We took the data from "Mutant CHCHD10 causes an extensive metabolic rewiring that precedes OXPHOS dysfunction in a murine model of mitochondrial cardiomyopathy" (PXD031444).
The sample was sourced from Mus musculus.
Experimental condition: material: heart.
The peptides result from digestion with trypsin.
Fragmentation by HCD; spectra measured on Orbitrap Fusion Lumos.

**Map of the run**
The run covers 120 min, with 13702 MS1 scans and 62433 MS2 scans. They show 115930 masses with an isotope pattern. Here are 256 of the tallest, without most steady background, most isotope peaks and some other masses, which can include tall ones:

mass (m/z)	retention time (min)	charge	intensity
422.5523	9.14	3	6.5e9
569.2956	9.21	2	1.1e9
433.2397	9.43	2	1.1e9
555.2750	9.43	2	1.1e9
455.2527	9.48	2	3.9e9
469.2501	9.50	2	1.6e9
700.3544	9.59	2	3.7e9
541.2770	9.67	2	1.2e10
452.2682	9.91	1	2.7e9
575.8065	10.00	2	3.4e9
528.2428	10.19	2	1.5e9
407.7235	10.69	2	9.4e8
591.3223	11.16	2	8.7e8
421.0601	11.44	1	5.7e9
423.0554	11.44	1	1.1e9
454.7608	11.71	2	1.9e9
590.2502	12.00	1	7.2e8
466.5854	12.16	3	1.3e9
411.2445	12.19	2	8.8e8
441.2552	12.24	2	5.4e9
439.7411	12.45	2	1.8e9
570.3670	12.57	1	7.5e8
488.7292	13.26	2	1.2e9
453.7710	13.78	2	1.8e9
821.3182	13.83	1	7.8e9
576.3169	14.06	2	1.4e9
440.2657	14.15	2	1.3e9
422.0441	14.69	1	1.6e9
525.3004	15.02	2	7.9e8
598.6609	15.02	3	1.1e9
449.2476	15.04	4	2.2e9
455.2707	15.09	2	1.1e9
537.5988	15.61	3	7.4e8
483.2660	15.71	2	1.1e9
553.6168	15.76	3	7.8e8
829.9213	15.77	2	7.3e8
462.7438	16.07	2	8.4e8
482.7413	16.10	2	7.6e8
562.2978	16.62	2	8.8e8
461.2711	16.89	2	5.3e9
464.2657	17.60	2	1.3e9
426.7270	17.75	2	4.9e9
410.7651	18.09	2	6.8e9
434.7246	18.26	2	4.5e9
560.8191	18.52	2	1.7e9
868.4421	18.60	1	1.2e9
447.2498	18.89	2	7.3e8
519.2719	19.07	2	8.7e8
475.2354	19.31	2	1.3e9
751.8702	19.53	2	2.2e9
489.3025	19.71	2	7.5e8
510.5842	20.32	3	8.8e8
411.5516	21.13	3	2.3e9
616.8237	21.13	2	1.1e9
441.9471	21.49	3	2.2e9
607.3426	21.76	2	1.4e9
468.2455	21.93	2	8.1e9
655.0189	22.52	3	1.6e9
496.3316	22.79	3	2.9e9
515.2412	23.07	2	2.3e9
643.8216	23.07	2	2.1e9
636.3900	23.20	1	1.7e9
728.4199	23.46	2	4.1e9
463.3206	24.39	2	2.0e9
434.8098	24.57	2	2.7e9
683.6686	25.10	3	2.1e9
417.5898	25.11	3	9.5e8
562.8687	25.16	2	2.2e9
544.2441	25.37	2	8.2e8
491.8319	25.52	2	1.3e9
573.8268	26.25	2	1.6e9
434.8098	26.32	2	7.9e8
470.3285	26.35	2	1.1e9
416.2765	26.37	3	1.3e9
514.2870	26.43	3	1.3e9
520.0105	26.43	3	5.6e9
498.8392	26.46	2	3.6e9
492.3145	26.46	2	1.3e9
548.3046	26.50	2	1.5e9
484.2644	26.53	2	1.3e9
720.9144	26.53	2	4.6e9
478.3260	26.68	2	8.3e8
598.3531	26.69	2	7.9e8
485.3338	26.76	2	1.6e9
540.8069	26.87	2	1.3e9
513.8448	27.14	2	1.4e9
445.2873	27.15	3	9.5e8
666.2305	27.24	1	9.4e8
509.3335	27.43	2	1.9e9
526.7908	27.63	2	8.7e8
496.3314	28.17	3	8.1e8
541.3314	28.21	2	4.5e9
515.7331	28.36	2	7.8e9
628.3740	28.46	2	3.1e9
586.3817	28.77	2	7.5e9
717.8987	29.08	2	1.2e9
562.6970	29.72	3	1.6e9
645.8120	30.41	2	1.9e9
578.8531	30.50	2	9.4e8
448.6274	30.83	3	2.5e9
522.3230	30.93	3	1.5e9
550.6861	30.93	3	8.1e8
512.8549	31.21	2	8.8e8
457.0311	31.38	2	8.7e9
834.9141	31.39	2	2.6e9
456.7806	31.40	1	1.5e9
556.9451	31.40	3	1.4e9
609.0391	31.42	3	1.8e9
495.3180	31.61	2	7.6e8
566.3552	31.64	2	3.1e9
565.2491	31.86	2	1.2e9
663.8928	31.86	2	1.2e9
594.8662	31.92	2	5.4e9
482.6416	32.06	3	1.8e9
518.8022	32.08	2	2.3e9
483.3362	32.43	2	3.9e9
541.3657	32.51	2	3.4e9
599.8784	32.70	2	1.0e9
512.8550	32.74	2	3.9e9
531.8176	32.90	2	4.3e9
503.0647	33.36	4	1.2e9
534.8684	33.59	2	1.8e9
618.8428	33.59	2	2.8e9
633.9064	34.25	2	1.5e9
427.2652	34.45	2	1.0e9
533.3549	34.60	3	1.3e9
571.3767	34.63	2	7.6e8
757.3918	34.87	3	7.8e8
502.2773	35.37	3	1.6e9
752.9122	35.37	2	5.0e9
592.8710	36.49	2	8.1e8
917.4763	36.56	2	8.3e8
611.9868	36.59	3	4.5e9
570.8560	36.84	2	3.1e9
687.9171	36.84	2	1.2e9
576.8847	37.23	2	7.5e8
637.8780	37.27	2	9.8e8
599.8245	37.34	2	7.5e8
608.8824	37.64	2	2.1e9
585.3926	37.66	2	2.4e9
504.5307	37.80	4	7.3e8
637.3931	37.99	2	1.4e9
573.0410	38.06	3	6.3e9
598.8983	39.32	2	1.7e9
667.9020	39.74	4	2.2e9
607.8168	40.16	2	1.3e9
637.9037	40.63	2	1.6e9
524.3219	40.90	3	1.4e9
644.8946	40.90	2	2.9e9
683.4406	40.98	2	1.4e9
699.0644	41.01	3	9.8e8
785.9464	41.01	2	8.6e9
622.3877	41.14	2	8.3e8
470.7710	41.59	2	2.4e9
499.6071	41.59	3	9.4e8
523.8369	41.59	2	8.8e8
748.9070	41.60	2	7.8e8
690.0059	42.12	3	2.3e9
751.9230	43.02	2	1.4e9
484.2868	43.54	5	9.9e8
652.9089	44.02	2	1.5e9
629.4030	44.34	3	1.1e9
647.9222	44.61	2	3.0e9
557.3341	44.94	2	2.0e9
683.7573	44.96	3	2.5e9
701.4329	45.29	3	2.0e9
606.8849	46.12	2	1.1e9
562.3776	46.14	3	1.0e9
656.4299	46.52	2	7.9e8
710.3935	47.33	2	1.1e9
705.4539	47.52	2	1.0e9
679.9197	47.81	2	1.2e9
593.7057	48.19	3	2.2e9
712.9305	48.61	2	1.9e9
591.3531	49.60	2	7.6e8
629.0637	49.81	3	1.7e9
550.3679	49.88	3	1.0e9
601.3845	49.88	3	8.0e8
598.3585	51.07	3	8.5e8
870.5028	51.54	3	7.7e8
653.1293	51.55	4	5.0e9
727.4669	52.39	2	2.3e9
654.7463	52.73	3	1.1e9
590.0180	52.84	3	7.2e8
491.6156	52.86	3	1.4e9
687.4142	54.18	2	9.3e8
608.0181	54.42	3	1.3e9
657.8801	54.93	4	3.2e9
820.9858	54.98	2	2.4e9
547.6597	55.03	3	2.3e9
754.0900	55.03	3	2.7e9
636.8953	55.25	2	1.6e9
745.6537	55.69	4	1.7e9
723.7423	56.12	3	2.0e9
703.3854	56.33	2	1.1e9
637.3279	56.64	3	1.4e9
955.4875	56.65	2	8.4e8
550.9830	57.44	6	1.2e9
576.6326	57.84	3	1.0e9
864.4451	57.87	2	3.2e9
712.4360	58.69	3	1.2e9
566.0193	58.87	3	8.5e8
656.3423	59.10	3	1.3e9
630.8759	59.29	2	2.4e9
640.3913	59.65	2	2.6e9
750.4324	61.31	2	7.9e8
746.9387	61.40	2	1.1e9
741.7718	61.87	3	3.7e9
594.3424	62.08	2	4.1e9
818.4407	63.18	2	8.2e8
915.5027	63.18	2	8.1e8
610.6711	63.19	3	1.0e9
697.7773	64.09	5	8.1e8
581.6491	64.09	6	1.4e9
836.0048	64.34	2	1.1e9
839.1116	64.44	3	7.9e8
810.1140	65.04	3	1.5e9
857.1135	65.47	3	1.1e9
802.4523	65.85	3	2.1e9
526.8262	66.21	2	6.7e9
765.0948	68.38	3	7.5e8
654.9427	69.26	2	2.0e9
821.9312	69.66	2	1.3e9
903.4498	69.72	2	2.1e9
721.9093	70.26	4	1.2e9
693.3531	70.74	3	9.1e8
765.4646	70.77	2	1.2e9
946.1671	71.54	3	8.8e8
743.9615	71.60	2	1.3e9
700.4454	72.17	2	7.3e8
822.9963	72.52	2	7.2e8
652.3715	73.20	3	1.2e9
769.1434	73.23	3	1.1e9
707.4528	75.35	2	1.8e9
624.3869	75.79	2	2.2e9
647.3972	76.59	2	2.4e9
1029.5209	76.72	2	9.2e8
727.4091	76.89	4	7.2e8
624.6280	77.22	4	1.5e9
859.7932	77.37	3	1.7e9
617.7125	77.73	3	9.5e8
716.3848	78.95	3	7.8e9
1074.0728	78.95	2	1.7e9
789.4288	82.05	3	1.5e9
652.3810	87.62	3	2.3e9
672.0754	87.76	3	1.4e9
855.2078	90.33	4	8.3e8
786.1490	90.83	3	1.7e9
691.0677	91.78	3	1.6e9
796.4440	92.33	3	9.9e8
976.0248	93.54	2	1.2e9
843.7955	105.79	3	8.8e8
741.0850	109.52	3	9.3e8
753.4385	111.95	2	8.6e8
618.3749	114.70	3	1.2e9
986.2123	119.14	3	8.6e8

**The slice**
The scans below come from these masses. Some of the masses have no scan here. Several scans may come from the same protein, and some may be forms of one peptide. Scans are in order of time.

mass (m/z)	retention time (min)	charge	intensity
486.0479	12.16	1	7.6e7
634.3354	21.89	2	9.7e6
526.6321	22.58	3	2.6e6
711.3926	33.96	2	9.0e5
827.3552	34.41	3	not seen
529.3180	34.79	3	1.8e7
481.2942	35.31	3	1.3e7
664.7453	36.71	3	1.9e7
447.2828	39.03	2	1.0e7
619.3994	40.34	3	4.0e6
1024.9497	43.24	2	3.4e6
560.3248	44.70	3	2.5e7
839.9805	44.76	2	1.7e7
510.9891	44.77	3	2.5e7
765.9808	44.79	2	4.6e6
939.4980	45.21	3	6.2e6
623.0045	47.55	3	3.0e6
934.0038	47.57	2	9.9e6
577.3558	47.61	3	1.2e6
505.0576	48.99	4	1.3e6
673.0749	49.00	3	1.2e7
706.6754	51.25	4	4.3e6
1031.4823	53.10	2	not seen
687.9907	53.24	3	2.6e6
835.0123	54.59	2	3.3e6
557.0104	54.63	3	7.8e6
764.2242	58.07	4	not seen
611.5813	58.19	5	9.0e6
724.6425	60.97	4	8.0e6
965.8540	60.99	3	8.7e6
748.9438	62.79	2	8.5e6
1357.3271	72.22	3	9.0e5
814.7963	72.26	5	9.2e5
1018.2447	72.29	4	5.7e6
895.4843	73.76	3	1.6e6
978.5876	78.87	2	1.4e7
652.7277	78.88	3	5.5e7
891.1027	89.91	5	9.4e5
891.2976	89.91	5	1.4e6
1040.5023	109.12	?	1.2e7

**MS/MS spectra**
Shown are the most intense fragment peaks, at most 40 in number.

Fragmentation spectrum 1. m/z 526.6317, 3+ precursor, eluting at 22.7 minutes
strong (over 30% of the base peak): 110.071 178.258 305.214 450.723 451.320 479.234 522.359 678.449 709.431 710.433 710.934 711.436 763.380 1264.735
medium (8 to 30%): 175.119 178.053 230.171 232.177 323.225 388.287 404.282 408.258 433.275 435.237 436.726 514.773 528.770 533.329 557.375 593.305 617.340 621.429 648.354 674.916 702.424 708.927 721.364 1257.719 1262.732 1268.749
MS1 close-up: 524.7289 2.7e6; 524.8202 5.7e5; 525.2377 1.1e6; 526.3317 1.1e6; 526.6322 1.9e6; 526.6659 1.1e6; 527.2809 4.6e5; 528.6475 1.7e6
Interpretation: [TMTpro]-VEN[Deamidated]DHGVAK[TMTpro], confident
Protein: Titin (Ttn, A2ASS6)
Ions assigned: imm. H at 110.07, whole tag at 305.21, b1+ at 404.28, y5++ at 408.26, b5++ at 450.72, y1+ at 451.32, b6++ at 479.23, y7-NH3++ at 514.77, y2+ at 522.36, b7++ at 528.77, b2+ at 533.33, y3+ at 621.43, b3+ at 648.35, y4+ at 678.45, b4+ at 763.38

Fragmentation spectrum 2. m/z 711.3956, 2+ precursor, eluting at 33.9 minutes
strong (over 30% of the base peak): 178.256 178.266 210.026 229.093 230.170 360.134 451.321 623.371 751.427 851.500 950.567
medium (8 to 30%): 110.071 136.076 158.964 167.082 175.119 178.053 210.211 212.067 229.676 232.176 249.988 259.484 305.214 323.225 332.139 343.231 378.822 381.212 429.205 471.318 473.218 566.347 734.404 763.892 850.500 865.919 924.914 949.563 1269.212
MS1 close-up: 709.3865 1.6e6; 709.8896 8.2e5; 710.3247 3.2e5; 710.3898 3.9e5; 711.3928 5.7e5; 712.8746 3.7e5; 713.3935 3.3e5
Interpretation: NNMIVVQGDK[TMTpro], confident
Protein: Titin (Ttn, A2ASS6)
Ions assigned: b2-NH3+ at 212.07, b2+ at 229.09, whole tag at 305.21, a3+ at 332.14, b3+ at 360.13, y1+ at 451.32, b4+ at 473.22, y2+ at 566.35, y3+ at 623.37, y4-NH3+ at 734.40, y4+ at 751.43, y5+ at 850.50, y6+ at 949.56

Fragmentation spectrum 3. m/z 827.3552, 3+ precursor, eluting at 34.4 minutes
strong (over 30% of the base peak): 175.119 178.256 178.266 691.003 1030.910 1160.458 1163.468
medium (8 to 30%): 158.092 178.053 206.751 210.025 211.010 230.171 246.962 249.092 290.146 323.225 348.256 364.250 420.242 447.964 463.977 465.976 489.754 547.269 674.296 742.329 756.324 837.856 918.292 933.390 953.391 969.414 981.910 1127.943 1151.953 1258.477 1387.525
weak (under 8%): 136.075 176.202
Interpretation: [TMTpro]-DC[Carbamidomethyl]RLEDEC[Carbamidomethyl]EYAC[Carbamidomethyl]GVEDR, confident
Protein: Titin (Ttn, A2ASS6)
Ions assigned: imm. Y at 136.08, y1-NH3+ at 158.09, y1+ at 175.12, y2+ at 290.15, b1+ at 420.24, b5++ at 489.75, b6++ at 547.27, b9++ at 756.32, b10++ at 837.86, b12++ at 953.39, y8+ at 969.41, b13++ at 981.91, y16++ at 1030.91, y10+ at 1258.48, y11+ at 1387.53

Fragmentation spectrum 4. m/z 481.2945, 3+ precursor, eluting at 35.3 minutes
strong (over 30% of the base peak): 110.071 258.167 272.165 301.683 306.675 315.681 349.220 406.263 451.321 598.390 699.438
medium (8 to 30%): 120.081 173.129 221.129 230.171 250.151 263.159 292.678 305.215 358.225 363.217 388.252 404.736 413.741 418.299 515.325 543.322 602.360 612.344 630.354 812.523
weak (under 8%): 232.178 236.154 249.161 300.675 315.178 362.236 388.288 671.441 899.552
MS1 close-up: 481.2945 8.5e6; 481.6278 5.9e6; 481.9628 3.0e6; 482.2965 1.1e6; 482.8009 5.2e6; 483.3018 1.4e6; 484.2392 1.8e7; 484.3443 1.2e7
Interpretation: [TMTpro]-THSITFK[TMTpro], confident
Protein: Titin (Ttn, A2ASS6)
Ions assigned: imm. H at 110.07, imm. F at 120.08, b2-H2O++ at 263.16, b2++ at 272.17, whole tag at 305.22, b3-H2O++ at 306.68, b3++ at 315.68, b4-H2O++ at 363.22, b1+ at 406.26, b5-H2O++ at 413.74, y1+ at 451.32, a2+ at 515.33, b2+ at 543.32, y2+ at 598.39, a3+ at 602.36, b3-H2O+ at 612.34, b3+ at 630.35, y3+ at 699.44, y4+ at 812.52, y5+ at 899.55

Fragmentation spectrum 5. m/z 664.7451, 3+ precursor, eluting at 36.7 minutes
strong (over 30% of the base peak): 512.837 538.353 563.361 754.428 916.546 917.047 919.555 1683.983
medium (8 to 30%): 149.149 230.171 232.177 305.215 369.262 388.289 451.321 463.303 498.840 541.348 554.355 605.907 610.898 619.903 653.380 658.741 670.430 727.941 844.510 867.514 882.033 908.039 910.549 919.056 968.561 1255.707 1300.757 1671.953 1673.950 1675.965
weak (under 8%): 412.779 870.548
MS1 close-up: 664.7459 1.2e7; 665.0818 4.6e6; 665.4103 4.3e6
Interpretation: [TMTpro]-K[TMTpro]STVTITDSK[TMTpro], confident
Protein: Titin (Ttn, A2ASS6)
Ions assigned: whole tag at 305.22, b1++ at 369.26, b2++ at 412.78, y1+ at 451.32, b3++ at 463.30, b4++ at 512.84, y2+ at 538.35, b5-H2O++ at 554.36, b5++ at 563.36, b6-H2O++ at 610.90, b6++ at 619.90, y3+ at 653.38, parent-H2O+++ at 658.74, b7++ at 670.43, b8++ at 727.94, y4+ at 754.43, y5+ at 867.51, y6+ at 968.56, y9+ at 1255.71

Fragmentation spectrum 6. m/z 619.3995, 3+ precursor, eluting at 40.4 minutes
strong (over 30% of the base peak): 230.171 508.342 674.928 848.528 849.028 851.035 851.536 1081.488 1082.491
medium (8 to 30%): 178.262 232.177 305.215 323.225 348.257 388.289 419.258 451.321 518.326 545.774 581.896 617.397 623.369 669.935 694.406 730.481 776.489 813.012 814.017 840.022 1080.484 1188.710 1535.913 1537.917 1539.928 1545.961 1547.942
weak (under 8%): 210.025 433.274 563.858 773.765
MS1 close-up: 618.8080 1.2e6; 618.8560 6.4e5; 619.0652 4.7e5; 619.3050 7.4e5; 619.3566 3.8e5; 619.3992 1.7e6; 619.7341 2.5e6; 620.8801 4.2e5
Interpretation: [TMTpro]-NVVIK[TMTpro]ADGK[TMTpro], confident
Protein: Titin (Ttn, A2ASS6)
Ions assigned: whole tag at 305.22, b1+ at 419.26, y1+ at 451.32, y2+ at 508.34, b2+ at 518.33, y5++ at 563.86, b5++ at 581.90, b3+ at 617.40, y3+ at 623.37, y7++ at 669.94, b7++ at 674.93, y4+ at 694.41, b4+ at 730.48

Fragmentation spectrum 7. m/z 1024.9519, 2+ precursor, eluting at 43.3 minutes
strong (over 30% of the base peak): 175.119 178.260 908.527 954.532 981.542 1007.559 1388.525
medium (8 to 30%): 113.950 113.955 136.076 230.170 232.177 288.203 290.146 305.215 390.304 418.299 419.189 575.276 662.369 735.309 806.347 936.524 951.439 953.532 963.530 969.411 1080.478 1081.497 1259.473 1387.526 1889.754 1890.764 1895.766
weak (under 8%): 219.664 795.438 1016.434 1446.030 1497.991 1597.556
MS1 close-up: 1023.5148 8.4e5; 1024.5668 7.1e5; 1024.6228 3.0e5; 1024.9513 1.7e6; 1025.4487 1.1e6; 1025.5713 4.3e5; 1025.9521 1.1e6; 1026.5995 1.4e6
Against scan 3, this peptide measures about 431.15 Da lighter. Shared peaks include scan 3's y1+, y2+, y8+ and y11+.
Interpretation: [TMTpro]-LEDEC[Carbamidomethyl]EYAC[Carbamidomethyl]GVEDR, confident
Protein: Titin (Ttn, A2ASS6)
Ions assigned: imm. Y at 136.08, y1+ at 175.12, y2+ at 290.15, whole tag at 305.22, a1+ at 390.30, b1+ at 418.30, y3+ at 419.19, y5+ at 575.28, b3+ at 662.37, y6+ at 735.31, y7+ at 806.35, b5+ at 951.44, y8+ at 969.41, parent-NH3++ at 1016.43, b6+ at 1080.48, y11+ at 1387.53, y11+ iso1 at 1388.53

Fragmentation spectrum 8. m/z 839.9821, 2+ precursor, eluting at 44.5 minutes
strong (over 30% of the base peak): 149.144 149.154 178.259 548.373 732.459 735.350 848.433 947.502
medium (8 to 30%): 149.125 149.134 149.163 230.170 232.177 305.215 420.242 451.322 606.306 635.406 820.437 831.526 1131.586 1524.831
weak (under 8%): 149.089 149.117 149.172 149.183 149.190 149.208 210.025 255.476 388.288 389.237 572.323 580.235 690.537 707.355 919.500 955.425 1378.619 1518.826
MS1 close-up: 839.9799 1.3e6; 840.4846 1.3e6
Interpretation: [TMTpro]-DGEEIVPSPK[TMTpro], confident
Protein: Titin (Ttn, A2ASS6)
Ions assigned: whole tag at 305.22, b1+ at 420.24, y1+ at 451.32, y2+ at 548.37, b3+ at 606.31, y3+ at 635.41, a4+ at 707.36, y4+ at 732.46, b4+ at 735.35, a5+ at 820.44, y5+ at 831.53, b5+ at 848.43, b6+ at 947.50, b8+ at 1131.59

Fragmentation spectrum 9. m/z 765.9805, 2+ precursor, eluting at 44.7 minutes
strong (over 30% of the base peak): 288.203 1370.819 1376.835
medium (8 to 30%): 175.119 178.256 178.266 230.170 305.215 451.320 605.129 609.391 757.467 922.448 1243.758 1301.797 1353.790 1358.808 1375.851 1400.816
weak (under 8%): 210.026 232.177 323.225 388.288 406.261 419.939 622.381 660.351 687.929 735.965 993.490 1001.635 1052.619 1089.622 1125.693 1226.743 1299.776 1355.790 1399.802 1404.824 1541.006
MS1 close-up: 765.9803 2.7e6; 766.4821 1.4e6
Interpretation: [TMTpro]-TYK[TMTpro]LEIR, fairly confident
Protein: Titin (Ttn, A2ASS6)
Ions assigned: y1+ at 175.12, y2+ at 288.20, whole tag at 305.22, b1+ at 406.26, b5++ at 622.38, parent-NH3++ at 757.47, b3+ at 1001.64, y6+ at 1125.69, b5-NH3+ at 1226.74, b5+ at 1243.76

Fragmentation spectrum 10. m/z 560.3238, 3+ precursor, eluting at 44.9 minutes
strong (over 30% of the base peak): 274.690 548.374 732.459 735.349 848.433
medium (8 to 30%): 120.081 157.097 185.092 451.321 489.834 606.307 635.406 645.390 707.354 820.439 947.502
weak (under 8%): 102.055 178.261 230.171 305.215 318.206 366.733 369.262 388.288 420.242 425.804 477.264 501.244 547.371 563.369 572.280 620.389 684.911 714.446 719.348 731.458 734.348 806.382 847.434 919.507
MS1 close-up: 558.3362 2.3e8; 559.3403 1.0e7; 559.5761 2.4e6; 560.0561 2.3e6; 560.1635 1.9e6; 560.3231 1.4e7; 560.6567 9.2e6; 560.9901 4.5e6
The same neutral mass as scan 8, at another charge and at about the same time. Recurring here: that scan's b3+, b4+, b5+, b6+, y1+, y2+, y3+ and y4+.
Interpretation: [TMTpro]-DGEEIVPSPK[TMTpro], confident
Protein: Titin (Ttn, A2ASS6)
Ions assigned: imm. E at 102.06, internal PS-CO at 157.10, internal PS at 185.09, y2++ at 274.69, whole tag at 305.22, y3++ at 318.21, y4++ at 366.73, b1+ at 420.24, y1+ at 451.32, b2+ at 477.26, y2+ at 548.37, b3+ at 606.31, y3+ at 635.41, a4+ at 707.35, y4-H2O+ at 714.45, y4+ at 732.46, b4+ at 735.35, a5+ at 820.44, b5+ at 848.43, a6+ at 919.51, b6+ at 947.50

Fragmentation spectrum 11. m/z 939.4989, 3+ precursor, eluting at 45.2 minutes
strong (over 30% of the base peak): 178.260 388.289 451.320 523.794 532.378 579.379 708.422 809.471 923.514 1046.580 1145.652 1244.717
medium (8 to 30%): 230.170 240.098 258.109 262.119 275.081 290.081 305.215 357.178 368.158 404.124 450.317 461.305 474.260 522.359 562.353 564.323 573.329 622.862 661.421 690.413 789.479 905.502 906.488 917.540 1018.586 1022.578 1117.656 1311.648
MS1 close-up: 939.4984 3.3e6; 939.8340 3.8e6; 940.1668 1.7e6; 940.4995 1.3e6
Interpretation: VK[TMTpro]EQQEVVFNC[Carbamidomethyl]EVNTEGAK[TMTpro], confident
Protein: Titin (Ttn, A2ASS6)
Ions assigned: internal EQ-H2O at 240.10, internal EQ at 258.11, internal FN at 262.12, internal NC[Carbamidomethyl] at 275.08, internal C[Carbamidomethyl]E at 290.08, whole tag at 305.22, internal QEV at 357.18, internal NC[Carbamidomethyl]E at 404.12, y1+ at 451.32, y2+ at 522.36, b6++ at 523.79, b2+ at 532.38, y3-NH3+ at 562.35, b7-H2O++ at 564.32, b7++ at 573.33, y3+ at 579.38, b8++ at 622.86, b3+ at 661.42, y4-H2O+ at 690.41, y4+ at 708.42, b4+ at 789.48, y5+ at 809.47, y6-H2O+ at 905.50, y6-NH3+ at 906.49, b5+ at 917.54, y6+ at 923.51, a6+ at 1018.59, y7+ at 1022.58, b6+ at 1046.58, a7+ at 1117.66, b7+ at 1145.65, b8+ at 1244.72, y9+ at 1311.65

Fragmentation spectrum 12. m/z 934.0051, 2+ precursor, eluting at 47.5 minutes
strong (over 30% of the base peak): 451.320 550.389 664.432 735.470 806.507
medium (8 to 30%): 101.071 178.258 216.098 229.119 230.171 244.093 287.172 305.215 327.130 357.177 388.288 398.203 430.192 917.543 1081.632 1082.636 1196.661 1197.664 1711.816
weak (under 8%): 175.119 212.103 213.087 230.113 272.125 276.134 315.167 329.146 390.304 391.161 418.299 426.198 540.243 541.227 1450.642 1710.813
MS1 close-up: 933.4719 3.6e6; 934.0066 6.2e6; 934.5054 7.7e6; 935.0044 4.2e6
Interpretation: LDQTGGVDFQAANVK[TMTpro], fairly confident
Protein: Titin (Ttn, A2ASS6)
Ions assigned: imm. Q at 101.07, internal QT-H2O at 212.10, internal TGG at 216.10, b2+ at 229.12, internal QT at 230.11, internal DQ at 244.09, internal GVD at 272.13, internal FQ at 276.13, whole tag at 305.22, internal TGGV at 315.17, internal GGVD at 329.15, b3+ at 357.18, internal DFQ at 391.16, y1+ at 451.32, y2+ at 550.39, y3+ at 664.43, y4+ at 735.47, y5+ at 806.51, y6-NH3+ at 917.54, y7+ at 1081.63, y7+ iso1 at 1082.64, y8+ at 1196.66, y8+ iso1 at 1197.66

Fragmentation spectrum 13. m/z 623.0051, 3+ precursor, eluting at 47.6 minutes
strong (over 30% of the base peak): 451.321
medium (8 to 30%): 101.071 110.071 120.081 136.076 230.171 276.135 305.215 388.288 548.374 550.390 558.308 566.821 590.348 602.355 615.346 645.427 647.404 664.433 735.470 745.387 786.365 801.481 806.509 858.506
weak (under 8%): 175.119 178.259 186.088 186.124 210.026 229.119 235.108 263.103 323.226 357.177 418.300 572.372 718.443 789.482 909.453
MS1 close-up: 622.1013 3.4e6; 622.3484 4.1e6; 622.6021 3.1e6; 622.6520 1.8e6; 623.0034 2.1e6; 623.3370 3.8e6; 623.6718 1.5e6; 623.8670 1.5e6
The same neutral mass as scan 12, at another charge and at about the same time. Shared peaks include scan 12's b2+, b3+, y1+, y2+, y3+, y4+ and y5+.
Interpretation: LDQTGGVDFQAANVK[TMTpro], confident
Protein: Titin (Ttn, A2ASS6)
Ions assigned: imm. Q at 101.07, imm. F at 120.08, internal AN at 186.09, b2+ at 229.12, internal DF-CO at 235.11, internal DF at 263.10, internal FQ at 276.14, whole tag at 305.22, b3+ at 357.18, y1+ at 451.32, y2+ at 550.39, y3-NH3+ at 647.40, y3+ at 664.43, y4-NH3+ at 718.44, y4+ at 735.47, b8+ at 786.37, y5-NH3+ at 789.48, y5+ at 806.51

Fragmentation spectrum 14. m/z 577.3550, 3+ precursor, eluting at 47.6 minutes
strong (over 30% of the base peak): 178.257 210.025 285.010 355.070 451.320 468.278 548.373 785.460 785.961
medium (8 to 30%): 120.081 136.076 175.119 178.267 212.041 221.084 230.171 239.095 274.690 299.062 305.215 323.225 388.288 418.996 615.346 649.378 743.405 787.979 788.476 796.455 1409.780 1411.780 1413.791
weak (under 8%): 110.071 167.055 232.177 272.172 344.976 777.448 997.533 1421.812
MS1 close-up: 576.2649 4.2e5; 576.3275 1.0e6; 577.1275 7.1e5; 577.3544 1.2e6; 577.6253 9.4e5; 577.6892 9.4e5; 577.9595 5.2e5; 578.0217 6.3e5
Interpretation: [TMTpro]-ITNYVVERK[TMTpro], fairly confident
Protein: Titin (Ttn, A2ASS6)
Ions assigned: imm. Y at 136.08, whole tag at 305.22, y1+ at 451.32, b4+ at 796.46

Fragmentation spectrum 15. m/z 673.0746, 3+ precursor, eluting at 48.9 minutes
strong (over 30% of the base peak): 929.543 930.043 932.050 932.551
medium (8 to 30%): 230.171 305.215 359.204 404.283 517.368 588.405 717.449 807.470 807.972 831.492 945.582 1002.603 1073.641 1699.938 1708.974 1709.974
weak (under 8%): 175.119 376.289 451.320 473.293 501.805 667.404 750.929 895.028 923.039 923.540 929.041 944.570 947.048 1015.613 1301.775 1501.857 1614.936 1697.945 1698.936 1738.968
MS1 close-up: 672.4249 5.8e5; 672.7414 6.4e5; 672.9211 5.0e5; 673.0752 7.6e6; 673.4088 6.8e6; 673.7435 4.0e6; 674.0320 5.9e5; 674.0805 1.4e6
Interpretation: [TMTpro]-VLAENLAGPGK[TMTpro]PSR, confident
Protein: Titin (Ttn, A2ASS6)
Ions assigned: y1+ at 175.12, whole tag at 305.22, y3+ at 359.20, a1+ at 376.29, b1+ at 404.28, y6++ at 473.29, y7++ at 501.81, b2+ at 517.37, b3+ at 588.41, parent-NH3+++ at 667.40, b4+ at 717.45, y12++ at 750.93, y13++ at 807.47, y13++ iso1 at 807.97, b5+ at 831.49, b6+ at 944.57, y6+ at 945.58, y7+ at 1002.60, b7+ at 1015.61, y8+ at 1073.64

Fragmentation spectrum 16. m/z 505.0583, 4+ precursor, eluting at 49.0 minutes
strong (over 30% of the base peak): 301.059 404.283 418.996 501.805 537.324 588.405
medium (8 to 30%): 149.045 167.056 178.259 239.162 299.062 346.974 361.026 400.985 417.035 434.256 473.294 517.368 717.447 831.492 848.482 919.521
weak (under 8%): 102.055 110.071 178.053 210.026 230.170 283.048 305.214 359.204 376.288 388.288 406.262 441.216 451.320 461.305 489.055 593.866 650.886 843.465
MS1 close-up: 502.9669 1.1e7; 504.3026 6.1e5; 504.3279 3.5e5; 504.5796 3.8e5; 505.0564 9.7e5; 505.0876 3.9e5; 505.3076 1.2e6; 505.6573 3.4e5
The same neutral mass as scan 15, at another charge and at about the same time. The peaks in common include that scan's b1+, b2+, b3+, b4+, b5+, y3+, y6++ and y7++.
Interpretation: [TMTpro]-VLAENLAGPGK[TMTpro]PSR, confident
Protein: Titin (Ttn, A2ASS6)
Ions assigned: imm. E at 102.06, whole tag at 305.21, y3+ at 359.20, a1+ at 376.29, b1+ at 404.28, y10+++ at 434.26, y6++ at 473.29, y7++ at 501.81, b2+ at 517.37, y8++ at 537.32, b3+ at 588.41, y9++ at 593.87, y10++ at 650.89, b4+ at 717.45, b5+ at 831.49

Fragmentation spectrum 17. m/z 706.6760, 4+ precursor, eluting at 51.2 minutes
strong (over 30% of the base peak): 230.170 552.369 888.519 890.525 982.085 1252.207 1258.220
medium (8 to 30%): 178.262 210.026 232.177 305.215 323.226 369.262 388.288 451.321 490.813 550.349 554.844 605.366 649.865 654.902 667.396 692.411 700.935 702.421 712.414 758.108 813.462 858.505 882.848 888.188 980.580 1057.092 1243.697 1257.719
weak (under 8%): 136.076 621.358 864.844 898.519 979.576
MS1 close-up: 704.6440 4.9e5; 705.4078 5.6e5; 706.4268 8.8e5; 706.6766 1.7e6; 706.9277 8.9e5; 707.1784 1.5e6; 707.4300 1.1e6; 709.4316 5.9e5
Interpretation: [TMTpro]-K[TMTpro]GWQTVDTTVK[TMTpro]DTK[TMTpro], confident
Protein: Titin (Ttn, A2ASS6)
Ions assigned: whole tag at 305.22, b1++ at 369.26, y1+ at 451.32, b3++ at 490.81, y4++ at 550.35, y2+ at 552.37, b4++ at 554.84, b5++ at 605.37, b6++ at 654.90, y3+ at 667.40, y7++ at 700.94, parent-NH3++++ at 702.42, b7++ at 712.41, b12+++ at 758.11, b9++ at 813.46, y10++ at 858.51

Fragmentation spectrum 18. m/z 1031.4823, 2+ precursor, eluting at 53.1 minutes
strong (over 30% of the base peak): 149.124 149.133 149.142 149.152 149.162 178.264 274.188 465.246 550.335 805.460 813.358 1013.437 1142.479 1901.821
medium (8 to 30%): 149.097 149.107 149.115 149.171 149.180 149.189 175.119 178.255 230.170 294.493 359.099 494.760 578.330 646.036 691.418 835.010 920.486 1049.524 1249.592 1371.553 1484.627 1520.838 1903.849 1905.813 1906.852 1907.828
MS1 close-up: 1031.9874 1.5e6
Interpretation: [TMTpro]-C[Carbamidomethyl]LLNDEAEYSC[Carbamidomethyl]EVR, confident
Protein: Titin (Ttn, A2ASS6)
Ions assigned: y1+ at 175.12, y2+ at 274.19, b1+ at 465.25, a2+ at 550.34, b2+ at 578.33, b3+ at 691.42, b4+ at 805.46, y6+ at 813.36, b5+ at 920.49, y8+ at 1013.44, b6+ at 1049.52, y9+ at 1142.48, y11+ at 1371.55, y12+ at 1484.63

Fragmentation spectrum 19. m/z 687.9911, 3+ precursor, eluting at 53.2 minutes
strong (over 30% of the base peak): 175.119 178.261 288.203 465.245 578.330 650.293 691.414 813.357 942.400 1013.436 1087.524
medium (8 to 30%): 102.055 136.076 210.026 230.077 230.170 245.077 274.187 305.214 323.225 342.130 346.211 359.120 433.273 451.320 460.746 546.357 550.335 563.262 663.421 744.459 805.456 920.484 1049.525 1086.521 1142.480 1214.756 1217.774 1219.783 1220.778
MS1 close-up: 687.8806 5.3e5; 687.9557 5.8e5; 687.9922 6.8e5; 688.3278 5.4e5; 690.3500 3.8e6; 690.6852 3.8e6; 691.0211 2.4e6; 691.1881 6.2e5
Same neutral mass as scan 18, in a different charge state and at about the same time. The peaks in common include scan 18's b4+, b5+, b6+, y1+, y2+, y6+, y8+ and y9+.
Interpretation: [TMTpro]-C[Carbamidomethyl]LLNDEAEYSC[Carbamidomethyl]EVR, confident
Protein: Titin (Ttn, A2ASS6)
Ions assigned: imm. E at 102.06, imm. Y at 136.08, y1+ at 175.12, internal ND at 230.08, internal DE at 245.08, y2+ at 274.19, whole tag at 305.21, internal NDE at 359.12, b1+ at 465.25, a2+ at 550.34, y4+ at 563.26, b2+ at 578.33, y5+ at 650.29, a3+ at 663.42, b3+ at 691.41, b4+ at 805.46, y6+ at 813.36, b5+ at 920.48, y7+ at 942.40, y8+ at 1013.44, b6+ at 1049.53, y9+ at 1142.48

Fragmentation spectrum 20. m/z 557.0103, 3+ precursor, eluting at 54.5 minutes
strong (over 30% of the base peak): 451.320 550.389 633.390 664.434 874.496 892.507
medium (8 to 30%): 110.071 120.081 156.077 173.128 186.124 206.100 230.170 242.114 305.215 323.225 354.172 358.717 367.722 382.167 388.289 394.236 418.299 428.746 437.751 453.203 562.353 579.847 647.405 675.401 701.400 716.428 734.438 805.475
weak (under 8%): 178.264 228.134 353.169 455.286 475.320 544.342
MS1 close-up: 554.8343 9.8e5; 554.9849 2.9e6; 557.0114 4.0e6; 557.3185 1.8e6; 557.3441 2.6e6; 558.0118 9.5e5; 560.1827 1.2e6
Interpretation: [TMTpro]-LGSATASINVK[TMTpro], confident
Protein: Titin (Ttn, A2ASS6)
Ions assigned: internal IN at 228.13, whole tag at 305.22, b1+ at 418.30, y1+ at 451.32, b2+ at 475.32, b3-H2O+ at 544.34, y2+ at 550.39, b3+ at 562.35, b4+ at 633.39, y3-NH3+ at 647.41, y3+ at 664.43, b5-H2O+ at 716.43, b5+ at 734.44, b6+ at 805.48, b7-H2O+ at 874.50, b7+ at 892.51

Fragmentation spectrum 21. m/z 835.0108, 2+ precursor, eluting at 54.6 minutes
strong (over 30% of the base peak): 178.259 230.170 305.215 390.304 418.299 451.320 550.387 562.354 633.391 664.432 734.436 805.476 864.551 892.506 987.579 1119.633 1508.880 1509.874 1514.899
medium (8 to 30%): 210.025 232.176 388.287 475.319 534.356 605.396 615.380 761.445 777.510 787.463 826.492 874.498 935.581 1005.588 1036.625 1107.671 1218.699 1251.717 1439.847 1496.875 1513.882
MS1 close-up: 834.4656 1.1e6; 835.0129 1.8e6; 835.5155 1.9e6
Same neutral mass as scan 20, in a different charge state and at about the same time. The peaks in common include that scan's b3+, b4+, b5+, b6+, b7+, y1+, y2+ and y3+.
Interpretation: [TMTpro]-LGSATASINVK[TMTpro], confident
Protein: Titin (Ttn, A2ASS6)
Ions assigned: whole tag at 305.22, a1+ at 390.30, b1+ at 418.30, y1+ at 451.32, b2+ at 475.32, a3+ at 534.36, y2+ at 550.39, b3+ at 562.35, a4+ at 605.40, b4-H2O+ at 615.38, b4+ at 633.39, y3+ at 664.43, b5+ at 734.44, y4+ at 777.51, b6-H2O+ at 787.46, b6+ at 805.48, parent-NH3++ at 826.49, y5+ at 864.55, b7-H2O+ at 874.50, b7+ at 892.51, y6+ at 935.58, b8-H2O+ at 987.58, b8+ at 1005.59, y7+ at 1036.63, y8+ at 1107.67, b9+ at 1119.63, b10+ at 1218.70, y10+ at 1251.72

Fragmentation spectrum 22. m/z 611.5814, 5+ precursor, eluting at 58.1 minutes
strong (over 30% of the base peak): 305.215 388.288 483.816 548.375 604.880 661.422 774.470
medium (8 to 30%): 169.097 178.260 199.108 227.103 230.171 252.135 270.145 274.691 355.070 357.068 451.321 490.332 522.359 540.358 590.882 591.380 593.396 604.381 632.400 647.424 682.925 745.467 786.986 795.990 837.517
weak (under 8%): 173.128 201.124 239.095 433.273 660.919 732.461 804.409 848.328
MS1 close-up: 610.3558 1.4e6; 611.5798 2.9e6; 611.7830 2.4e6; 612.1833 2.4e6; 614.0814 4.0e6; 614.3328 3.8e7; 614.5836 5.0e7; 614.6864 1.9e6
Interpretation: [TMTpro]-AGTK[TMTpro]IELPATVTGK[TMTpro]PEPK[TMTpro], confident
Protein: Titin (Ttn, A2ASS6)
Ions assigned: internal PA at 169.10, internal TV-CO at 173.13, internal PE-CO at 199.11, internal TV at 201.12, internal PE at 227.10, internal PAT-H2O at 252.14, internal PAT at 270.15, y2++ at 274.69, whole tag at 305.22, b2+ at 433.27, y1+ at 451.32, b4++ at 483.82, internal GK[TMTpro] at 490.33, b5++ at 540.36, y2+ at 548.38, internal GTK[TMTpro] at 591.38, b6++ at 604.88, y6++ at 632.40, b7++ at 661.42, y7++ at 682.93, y8++ at 732.46, b9++ at 745.47, y4+ at 774.47, b10-H2O++ at 786.99, b10++ at 795.99

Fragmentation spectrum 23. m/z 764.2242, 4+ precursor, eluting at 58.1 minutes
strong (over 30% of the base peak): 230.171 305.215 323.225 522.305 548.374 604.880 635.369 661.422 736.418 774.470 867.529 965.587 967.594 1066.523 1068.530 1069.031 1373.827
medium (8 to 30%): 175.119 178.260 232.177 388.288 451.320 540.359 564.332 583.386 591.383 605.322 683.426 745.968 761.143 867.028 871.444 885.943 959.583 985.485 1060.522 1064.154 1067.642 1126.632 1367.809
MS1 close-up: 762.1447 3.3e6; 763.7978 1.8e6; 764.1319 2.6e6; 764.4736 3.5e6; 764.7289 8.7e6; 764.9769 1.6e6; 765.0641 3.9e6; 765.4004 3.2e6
The same neutral mass as scan 22, in a different charge state and at about the same time. Shared peaks include scan 22's b5++, b6++, b7++, y1+, y2+ and y4+.
Interpretation: [TMTpro]-AGTK[TMTpro]IELPATVTGK[TMTpro]PEPK[TMTpro], fairly confident
Protein: Titin (Ttn, A2ASS6)
Ions assigned: whole tag at 305.22, y1+ at 451.32, b5++ at 540.36, y2+ at 548.37, internal GTK[TMTpro] at 591.38, b6++ at 604.88, b7++ at 661.42, y4+ at 774.47, y11++ at 867.03, y11++ iso1 at 867.53

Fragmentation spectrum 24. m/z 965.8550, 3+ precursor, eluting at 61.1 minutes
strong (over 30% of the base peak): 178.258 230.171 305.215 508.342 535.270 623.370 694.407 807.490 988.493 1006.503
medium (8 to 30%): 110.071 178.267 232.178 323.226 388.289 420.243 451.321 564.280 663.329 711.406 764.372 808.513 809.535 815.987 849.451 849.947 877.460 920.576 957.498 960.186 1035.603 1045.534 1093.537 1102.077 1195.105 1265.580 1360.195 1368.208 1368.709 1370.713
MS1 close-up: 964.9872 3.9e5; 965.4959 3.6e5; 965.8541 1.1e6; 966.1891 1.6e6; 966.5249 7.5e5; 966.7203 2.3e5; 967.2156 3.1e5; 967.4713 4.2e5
Interpretation: [TMTpro]-DDQTLESGDK[TMTpro]YDIIADGK[TMTpro], confident
Protein: Titin (Ttn, A2ASS6)
Ions assigned: whole tag at 305.22, b1+ at 420.24, y1+ at 451.32, y2+ at 508.34, b2+ at 535.27, y3+ at 623.37, b3+ at 663.33, y4+ at 694.41, internal DK[TMTpro]Y at 711.41, b4+ at 764.37, y5+ at 807.49, y9++ at 815.99, b10++ at 849.45, b10++ iso1 at 849.95, b5+ at 877.46, y6+ at 920.58, parent-NH3+++ at 960.19, b12++ at 988.49, b6+ at 1006.50, y7+ at 1035.60, b7+ at 1093.54, b9+ at 1265.58

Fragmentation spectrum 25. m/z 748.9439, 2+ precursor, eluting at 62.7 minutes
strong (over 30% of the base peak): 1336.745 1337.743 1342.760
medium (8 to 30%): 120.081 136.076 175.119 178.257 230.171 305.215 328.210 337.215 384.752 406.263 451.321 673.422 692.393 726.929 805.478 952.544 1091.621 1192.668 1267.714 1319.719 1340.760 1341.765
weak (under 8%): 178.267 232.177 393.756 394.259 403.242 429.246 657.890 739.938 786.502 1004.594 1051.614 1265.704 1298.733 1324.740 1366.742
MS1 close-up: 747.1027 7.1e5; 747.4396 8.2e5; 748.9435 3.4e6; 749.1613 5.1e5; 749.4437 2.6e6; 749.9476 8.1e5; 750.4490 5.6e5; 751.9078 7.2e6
Interpretation: [TMTpro]-TSAQLFVTGIR, confident
Protein: Titin (Ttn, A2ASS6)
Ions assigned: imm. F at 120.08, y1+ at 175.12, whole tag at 305.22, b1+ at 406.26, y4-NH3+ at 429.25, b4+ at 692.39, parent-H2O++ at 739.94, b5+ at 805.48, b6+ at 952.54, y9+ at 1004.59, b7+ at 1051.61, y10+ at 1091.62, b9-NH3+ at 1192.67

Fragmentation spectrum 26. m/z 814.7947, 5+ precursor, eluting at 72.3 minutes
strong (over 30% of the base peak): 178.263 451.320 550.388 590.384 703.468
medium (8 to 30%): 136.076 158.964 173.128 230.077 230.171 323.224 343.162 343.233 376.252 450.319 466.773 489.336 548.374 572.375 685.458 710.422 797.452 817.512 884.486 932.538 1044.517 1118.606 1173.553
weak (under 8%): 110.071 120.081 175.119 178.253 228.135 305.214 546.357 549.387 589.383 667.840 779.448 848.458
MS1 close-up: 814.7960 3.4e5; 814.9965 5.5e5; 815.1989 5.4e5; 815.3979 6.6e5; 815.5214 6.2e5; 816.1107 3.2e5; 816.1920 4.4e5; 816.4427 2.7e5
Interpretation: [TMTpro]-ALTINDADDTDAGTYTVTVENANNLEC[Carbamidomethyl]SSC[Carbamidomethyl]VK[TMTpro], fairly confident
Protein: Titin (Ttn, A2ASS6)
Ions assigned: imm. Y at 136.08, internal IN at 228.14, internal ND at 230.08, whole tag at 305.21, internal IND at 343.16, b1+ at 376.25, y1+ at 451.32, b2+ at 489.34, y2+ at 550.39, b3-H2O+ at 572.38, b3+ at 590.38, b4-H2O+ at 685.46, b4+ at 703.47, y3+ at 710.42, y4-H2O+ at 779.45, y4+ at 797.45, b5+ at 817.51, y5+ at 884.49, b6+ at 932.54, y6+ at 1044.52, b8+ at 1118.61, y7+ at 1173.55

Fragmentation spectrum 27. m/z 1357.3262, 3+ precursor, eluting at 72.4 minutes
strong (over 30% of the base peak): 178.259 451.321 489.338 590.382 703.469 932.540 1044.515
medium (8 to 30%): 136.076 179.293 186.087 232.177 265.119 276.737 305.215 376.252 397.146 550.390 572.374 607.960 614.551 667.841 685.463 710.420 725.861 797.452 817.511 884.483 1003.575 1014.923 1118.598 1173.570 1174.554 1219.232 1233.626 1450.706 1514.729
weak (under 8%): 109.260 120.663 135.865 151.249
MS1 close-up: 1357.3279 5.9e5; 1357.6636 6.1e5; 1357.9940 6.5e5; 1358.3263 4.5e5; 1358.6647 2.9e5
Same neutral mass as scan 26, in a different charge state and at about the same time. Shared peaks include scan 26's b6+, b8+, y1+, y2+, y3+, y4+, y5+ and y6+.
Interpretation: [TMTpro]-ALTINDADDTDAGTYTVTVENANNLEC[Carbamidomethyl]SSC[Carbamidomethyl]VK[TMTpro], confident
Protein: Titin (Ttn, A2ASS6)
Ions assigned: imm. Y at 136.08, internal NA at 186.09, internal TY at 265.12, whole tag at 305.22, b1+ at 376.25, y1+ at 451.32, b2+ at 489.34, y2+ at 550.39, b3-H2O+ at 572.37, b3+ at 590.38, b4-H2O+ at 685.46, b4+ at 703.47, y3+ at 710.42, y4+ at 797.45, b5+ at 817.51, y5+ at 884.48, b6+ at 932.54, b7+ at 1003.58, y6+ at 1044.52, b8+ at 1118.60, b9+ at 1233.63, y10+ at 1514.73

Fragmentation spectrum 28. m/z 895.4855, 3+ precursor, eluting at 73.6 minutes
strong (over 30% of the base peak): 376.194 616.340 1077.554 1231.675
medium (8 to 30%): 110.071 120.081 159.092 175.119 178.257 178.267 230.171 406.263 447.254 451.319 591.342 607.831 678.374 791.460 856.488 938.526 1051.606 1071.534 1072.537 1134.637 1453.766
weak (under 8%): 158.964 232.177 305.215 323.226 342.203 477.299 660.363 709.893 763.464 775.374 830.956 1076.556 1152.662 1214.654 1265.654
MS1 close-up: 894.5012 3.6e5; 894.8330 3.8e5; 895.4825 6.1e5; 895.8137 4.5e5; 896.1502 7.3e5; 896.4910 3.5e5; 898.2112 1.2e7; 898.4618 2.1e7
Interpretation: [TMTpro]-TANSIFLTWDPPK[TMTpro]NDGGSR, confident
Protein: Titin (Ttn, A2ASS6)
Ions assigned: imm. F at 120.08, imm. W at 159.09, y1+ at 175.12, whole tag at 305.22, y4+ at 376.19, b1+ at 406.26, b2+ at 477.30, b3+ at 591.34, y9-NH3++ at 607.83, y9++ at 616.34, b4-H2O+ at 660.36, b4+ at 678.37, a5+ at 763.46, b5+ at 791.46, internal PPK[TMTpro]ND at 856.49, b6+ at 938.53, b7+ at 1051.61, b8+ at 1152.66, y9-NH3+ at 1214.65, y9+ at 1231.68, b10+ at 1453.77

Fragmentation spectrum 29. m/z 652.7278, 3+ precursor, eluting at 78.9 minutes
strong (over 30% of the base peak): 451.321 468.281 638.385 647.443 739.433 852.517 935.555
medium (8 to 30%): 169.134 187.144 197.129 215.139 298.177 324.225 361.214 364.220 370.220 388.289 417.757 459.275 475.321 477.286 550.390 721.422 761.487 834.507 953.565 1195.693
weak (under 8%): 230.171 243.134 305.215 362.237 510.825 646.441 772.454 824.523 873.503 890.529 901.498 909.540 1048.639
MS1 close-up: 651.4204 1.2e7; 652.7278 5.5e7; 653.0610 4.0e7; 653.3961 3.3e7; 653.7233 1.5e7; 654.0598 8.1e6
Interpretation: [TMTpro]-GIYTLTLENPVK[TMTpro], confident
Protein: Titin (Ttn, A2ASS6)
Ions assigned: internal PV-CO at 169.13, internal TL-CO at 187.14, internal PV at 197.13, internal TL at 215.14, internal LE at 243.13, whole tag at 305.22, y3++ at 324.23, b1+ at 362.24, y1+ at 451.32, b2+ at 475.32, y2+ at 550.39, b3+ at 638.39, y3+ at 647.44, b4-H2O+ at 721.42, b4+ at 739.43, y4+ at 761.49, a5+ at 824.52, b5-H2O+ at 834.51, b5+ at 852.52, y5-NH3+ at 873.50, y5+ at 890.53, b6-H2O+ at 935.56, b6+ at 953.57, b7-H2O+ at 1048.64, b8+ at 1195.69

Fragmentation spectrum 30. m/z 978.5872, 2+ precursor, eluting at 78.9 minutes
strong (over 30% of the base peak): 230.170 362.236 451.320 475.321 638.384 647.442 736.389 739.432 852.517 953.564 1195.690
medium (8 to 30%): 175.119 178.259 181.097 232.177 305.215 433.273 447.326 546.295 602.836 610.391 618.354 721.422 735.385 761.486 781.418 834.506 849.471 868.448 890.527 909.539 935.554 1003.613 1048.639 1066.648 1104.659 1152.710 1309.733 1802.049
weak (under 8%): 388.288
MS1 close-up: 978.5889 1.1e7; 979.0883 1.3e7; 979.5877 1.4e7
Same neutral mass as scan 29, in a different charge state and at about the same time. Recurring here: scan 29's b4+, b5+, b6+, b8+, y1+, y3+, y4+ and y5+.
Interpretation: [TMTpro]-GIYTLTLENPVK[TMTpro], confident
Protein: Titin (Ttn, A2ASS6)
Ions assigned: whole tag at 305.22, b1+ at 362.24, a2+ at 447.33, y1+ at 451.32, b2+ at 475.32, a3+ at 610.39, b3+ at 638.38, y3+ at 647.44, b4-H2O+ at 721.42, b4+ at 739.43, y4+ at 761.49, b5-H2O+ at 834.51, b5+ at 852.52, y5+ at 890.53, b6-H2O+ at 935.55, b6+ at 953.56, y6+ at 1003.61, b7-H2O+ at 1048.64, b7+ at 1066.65, y7+ at 1104.66, b8+ at 1195.69, b9+ at 1309.73

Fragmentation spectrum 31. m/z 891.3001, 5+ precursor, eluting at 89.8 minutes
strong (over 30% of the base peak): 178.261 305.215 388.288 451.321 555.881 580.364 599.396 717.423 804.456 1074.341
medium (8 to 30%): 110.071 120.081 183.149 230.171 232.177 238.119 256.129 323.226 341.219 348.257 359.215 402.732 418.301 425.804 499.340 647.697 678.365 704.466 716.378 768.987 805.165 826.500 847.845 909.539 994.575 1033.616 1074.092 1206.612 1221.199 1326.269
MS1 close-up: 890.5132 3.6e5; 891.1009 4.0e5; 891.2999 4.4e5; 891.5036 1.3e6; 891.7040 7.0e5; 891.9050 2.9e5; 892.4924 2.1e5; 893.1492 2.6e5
Interpretation: [TMTpro]-LK[TMTpro]FISPLEDQTVK[TMTpro]EGQTATFVC[Carbamidomethyl]ELSHEK[TMTpro] via the M+1 peak, fairly confident
Protein: Titin (Ttn, A2ASS6)
Ions assigned: imm. H at 110.07, imm. F at 120.08, whole tag at 305.22, y3++ at 359.22, y4++ at 402.73, b1+ at 418.30, b2++ at 425.80, y1+ at 451.32, b3++ at 499.34, b4++ at 555.88, y2+ at 580.36, b5++ at 599.40, b7++ at 704.47, y3+ at 717.42, b8++ at 768.99, y4+ at 804.46, b9++ at 826.50, b14+++ at 847.85, b16+++ at 909.54, y7+ at 1206.61

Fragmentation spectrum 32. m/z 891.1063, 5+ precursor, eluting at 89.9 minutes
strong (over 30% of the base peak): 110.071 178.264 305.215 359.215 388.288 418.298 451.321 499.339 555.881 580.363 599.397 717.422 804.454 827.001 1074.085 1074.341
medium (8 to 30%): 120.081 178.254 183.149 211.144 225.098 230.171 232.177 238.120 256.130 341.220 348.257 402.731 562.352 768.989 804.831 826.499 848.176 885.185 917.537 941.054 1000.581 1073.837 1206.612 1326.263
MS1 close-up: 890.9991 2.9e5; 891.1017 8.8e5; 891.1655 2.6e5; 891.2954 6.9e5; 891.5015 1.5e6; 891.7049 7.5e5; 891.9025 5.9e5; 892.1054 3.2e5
Interpretation: [TMTpro]-LK[TMTpro]FISPLEDQTVK[TMTpro]EGQTATFVC[Carbamidomethyl]ELSHEK[TMTpro], fairly confident
Protein: Titin (Ttn, A2ASS6)
Ions assigned: imm. H at 110.07, imm. F at 120.08, internal PL-CO at 183.15, internal PL at 211.14, internal SH at 225.10, whole tag at 305.22, y3++ at 359.22, y4++ at 402.73, b1+ at 418.30, y1+ at 451.32, b3++ at 499.34, b4++ at 555.88, y2-H2O+ at 562.35, y2+ at 580.36, b5++ at 599.40, y3+ at 717.42, b8++ at 768.99, y4+ at 804.45, b13+++ at 804.83, b9++ at 826.50, b9++ iso1 at 827.00, y5+ at 917.54, b11++ at 941.05, b19+++ at 1000.58, y7+ at 1206.61

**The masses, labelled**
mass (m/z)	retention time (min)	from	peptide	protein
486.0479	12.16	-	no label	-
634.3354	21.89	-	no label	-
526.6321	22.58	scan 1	[TMTpro]-VEN[Deamidated]DHGVAK[TMTpro]	Ttn
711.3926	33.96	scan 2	NNMIVVQGDK[TMTpro]	Ttn
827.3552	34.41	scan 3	[TMTpro]-DC[Carbamidomethyl]RLEDEC[Carbamidomethyl]EYAC[Carbamidomethyl]GVEDR	Ttn
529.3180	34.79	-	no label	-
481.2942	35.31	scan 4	[TMTpro]-THSITFK[TMTpro]	Ttn
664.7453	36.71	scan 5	[TMTpro]-K[TMTpro]STVTITDSK[TMTpro]	Ttn
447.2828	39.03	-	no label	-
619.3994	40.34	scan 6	[TMTpro]-NVVIK[TMTpro]ADGK[TMTpro]	Ttn
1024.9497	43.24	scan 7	[TMTpro]-LEDEC[Carbamidomethyl]EYAC[Carbamidomethyl]GVEDR	Ttn
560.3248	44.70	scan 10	[TMTpro]-DGEEIVPSPK[TMTpro]	Ttn
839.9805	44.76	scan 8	[TMTpro]-DGEEIVPSPK[TMTpro]	Ttn
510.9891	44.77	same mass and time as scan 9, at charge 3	[TMTpro]-TYK[TMTpro]LEIR	Ttn
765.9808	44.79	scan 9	[TMTpro]-TYK[TMTpro]LEIR	Ttn
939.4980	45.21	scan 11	VK[TMTpro]EQQEVVFNC[Carbamidomethyl]EVNTEGAK[TMTpro]	Ttn
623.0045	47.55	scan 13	LDQTGGVDFQAANVK[TMTpro]	Ttn
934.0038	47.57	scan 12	LDQTGGVDFQAANVK[TMTpro]	Ttn
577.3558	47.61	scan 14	[TMTpro]-ITNYVVERK[TMTpro]	Ttn
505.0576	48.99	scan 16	[TMTpro]-VLAENLAGPGK[TMTpro]PSR	Ttn
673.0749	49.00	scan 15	[TMTpro]-VLAENLAGPGK[TMTpro]PSR	Ttn
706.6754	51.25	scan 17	[TMTpro]-K[TMTpro]GWQTVDTTVK[TMTpro]DTK[TMTpro]	Ttn
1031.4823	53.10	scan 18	[TMTpro]-C[Carbamidomethyl]LLNDEAEYSC[Carbamidomethyl]EVR	Ttn
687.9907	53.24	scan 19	[TMTpro]-C[Carbamidomethyl]LLNDEAEYSC[Carbamidomethyl]EVR	Ttn
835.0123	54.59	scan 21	[TMTpro]-LGSATASINVK[TMTpro]	Ttn
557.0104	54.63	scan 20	[TMTpro]-LGSATASINVK[TMTpro]	Ttn
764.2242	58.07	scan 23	[TMTpro]-AGTK[TMTpro]IELPATVTGK[TMTpro]PEPK[TMTpro]	Ttn
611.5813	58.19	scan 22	[TMTpro]-AGTK[TMTpro]IELPATVTGK[TMTpro]PEPK[TMTpro]	Ttn
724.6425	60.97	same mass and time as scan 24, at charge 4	[TMTpro]-DDQTLESGDK[TMTpro]YDIIADGK[TMTpro]	Ttn
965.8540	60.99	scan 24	[TMTpro]-DDQTLESGDK[TMTpro]YDIIADGK[TMTpro]	Ttn
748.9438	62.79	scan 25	[TMTpro]-TSAQLFVTGIR	Ttn
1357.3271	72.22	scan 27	[TMTpro]-ALTINDADDTDAGTYTVTVENANNLEC[Carbamidomethyl]SSC[Carbamidomethyl]VK[TMTpro]	Ttn
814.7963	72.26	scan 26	[TMTpro]-ALTINDADDTDAGTYTVTVENANNLEC[Carbamidomethyl]SSC[Carbamidomethyl]VK[TMTpro]	Ttn
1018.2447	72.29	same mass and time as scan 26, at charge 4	[TMTpro]-ALTINDADDTDAGTYTVTVENANNLEC[Carbamidomethyl]SSC[Carbamidomethyl]VK[TMTpro]	Ttn
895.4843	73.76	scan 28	[TMTpro]-TANSIFLTWDPPK[TMTpro]NDGGSR	Ttn
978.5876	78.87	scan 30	[TMTpro]-GIYTLTLENPVK[TMTpro]	Ttn
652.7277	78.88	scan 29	[TMTpro]-GIYTLTLENPVK[TMTpro]	Ttn
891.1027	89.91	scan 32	[TMTpro]-LK[TMTpro]FISPLEDQTVK[TMTpro]EGQTATFVC[Carbamidomethyl]ELSHEK[TMTpro]	Ttn
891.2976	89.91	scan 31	[TMTpro]-LK[TMTpro]FISPLEDQTVK[TMTpro]EGQTATFVC[Carbamidomethyl]ELSHEK[TMTpro] via the M+1 peak	Ttn
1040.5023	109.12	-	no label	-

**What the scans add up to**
- Scans 1, 2, 3, 4, 5, 6, 7, 8, 9, 10, 11, 12, 13, 14, 15, 16, 17, 18, 19, 20, 21, 22, 23, 24, 25, 26, 27, 28, 29, 30, 31 and 32: 23 peptides of Titin (Ttn, A2ASS6). These scans cover residues 13057-13088, 13352-13390, 13416-13422, 13486-13495, 13771-13777, 13851-13859, 13959-13973, 14224-14237, 14376-14393, 14440-14458, 14672-14688, 14736-14745, 15252-15263, 15389-15407, 15493-15510, 15534-15543, 15604-15612, 15746-15759, 15917-15930, 16254-16264 and 16572-16580 of its 35213 residues.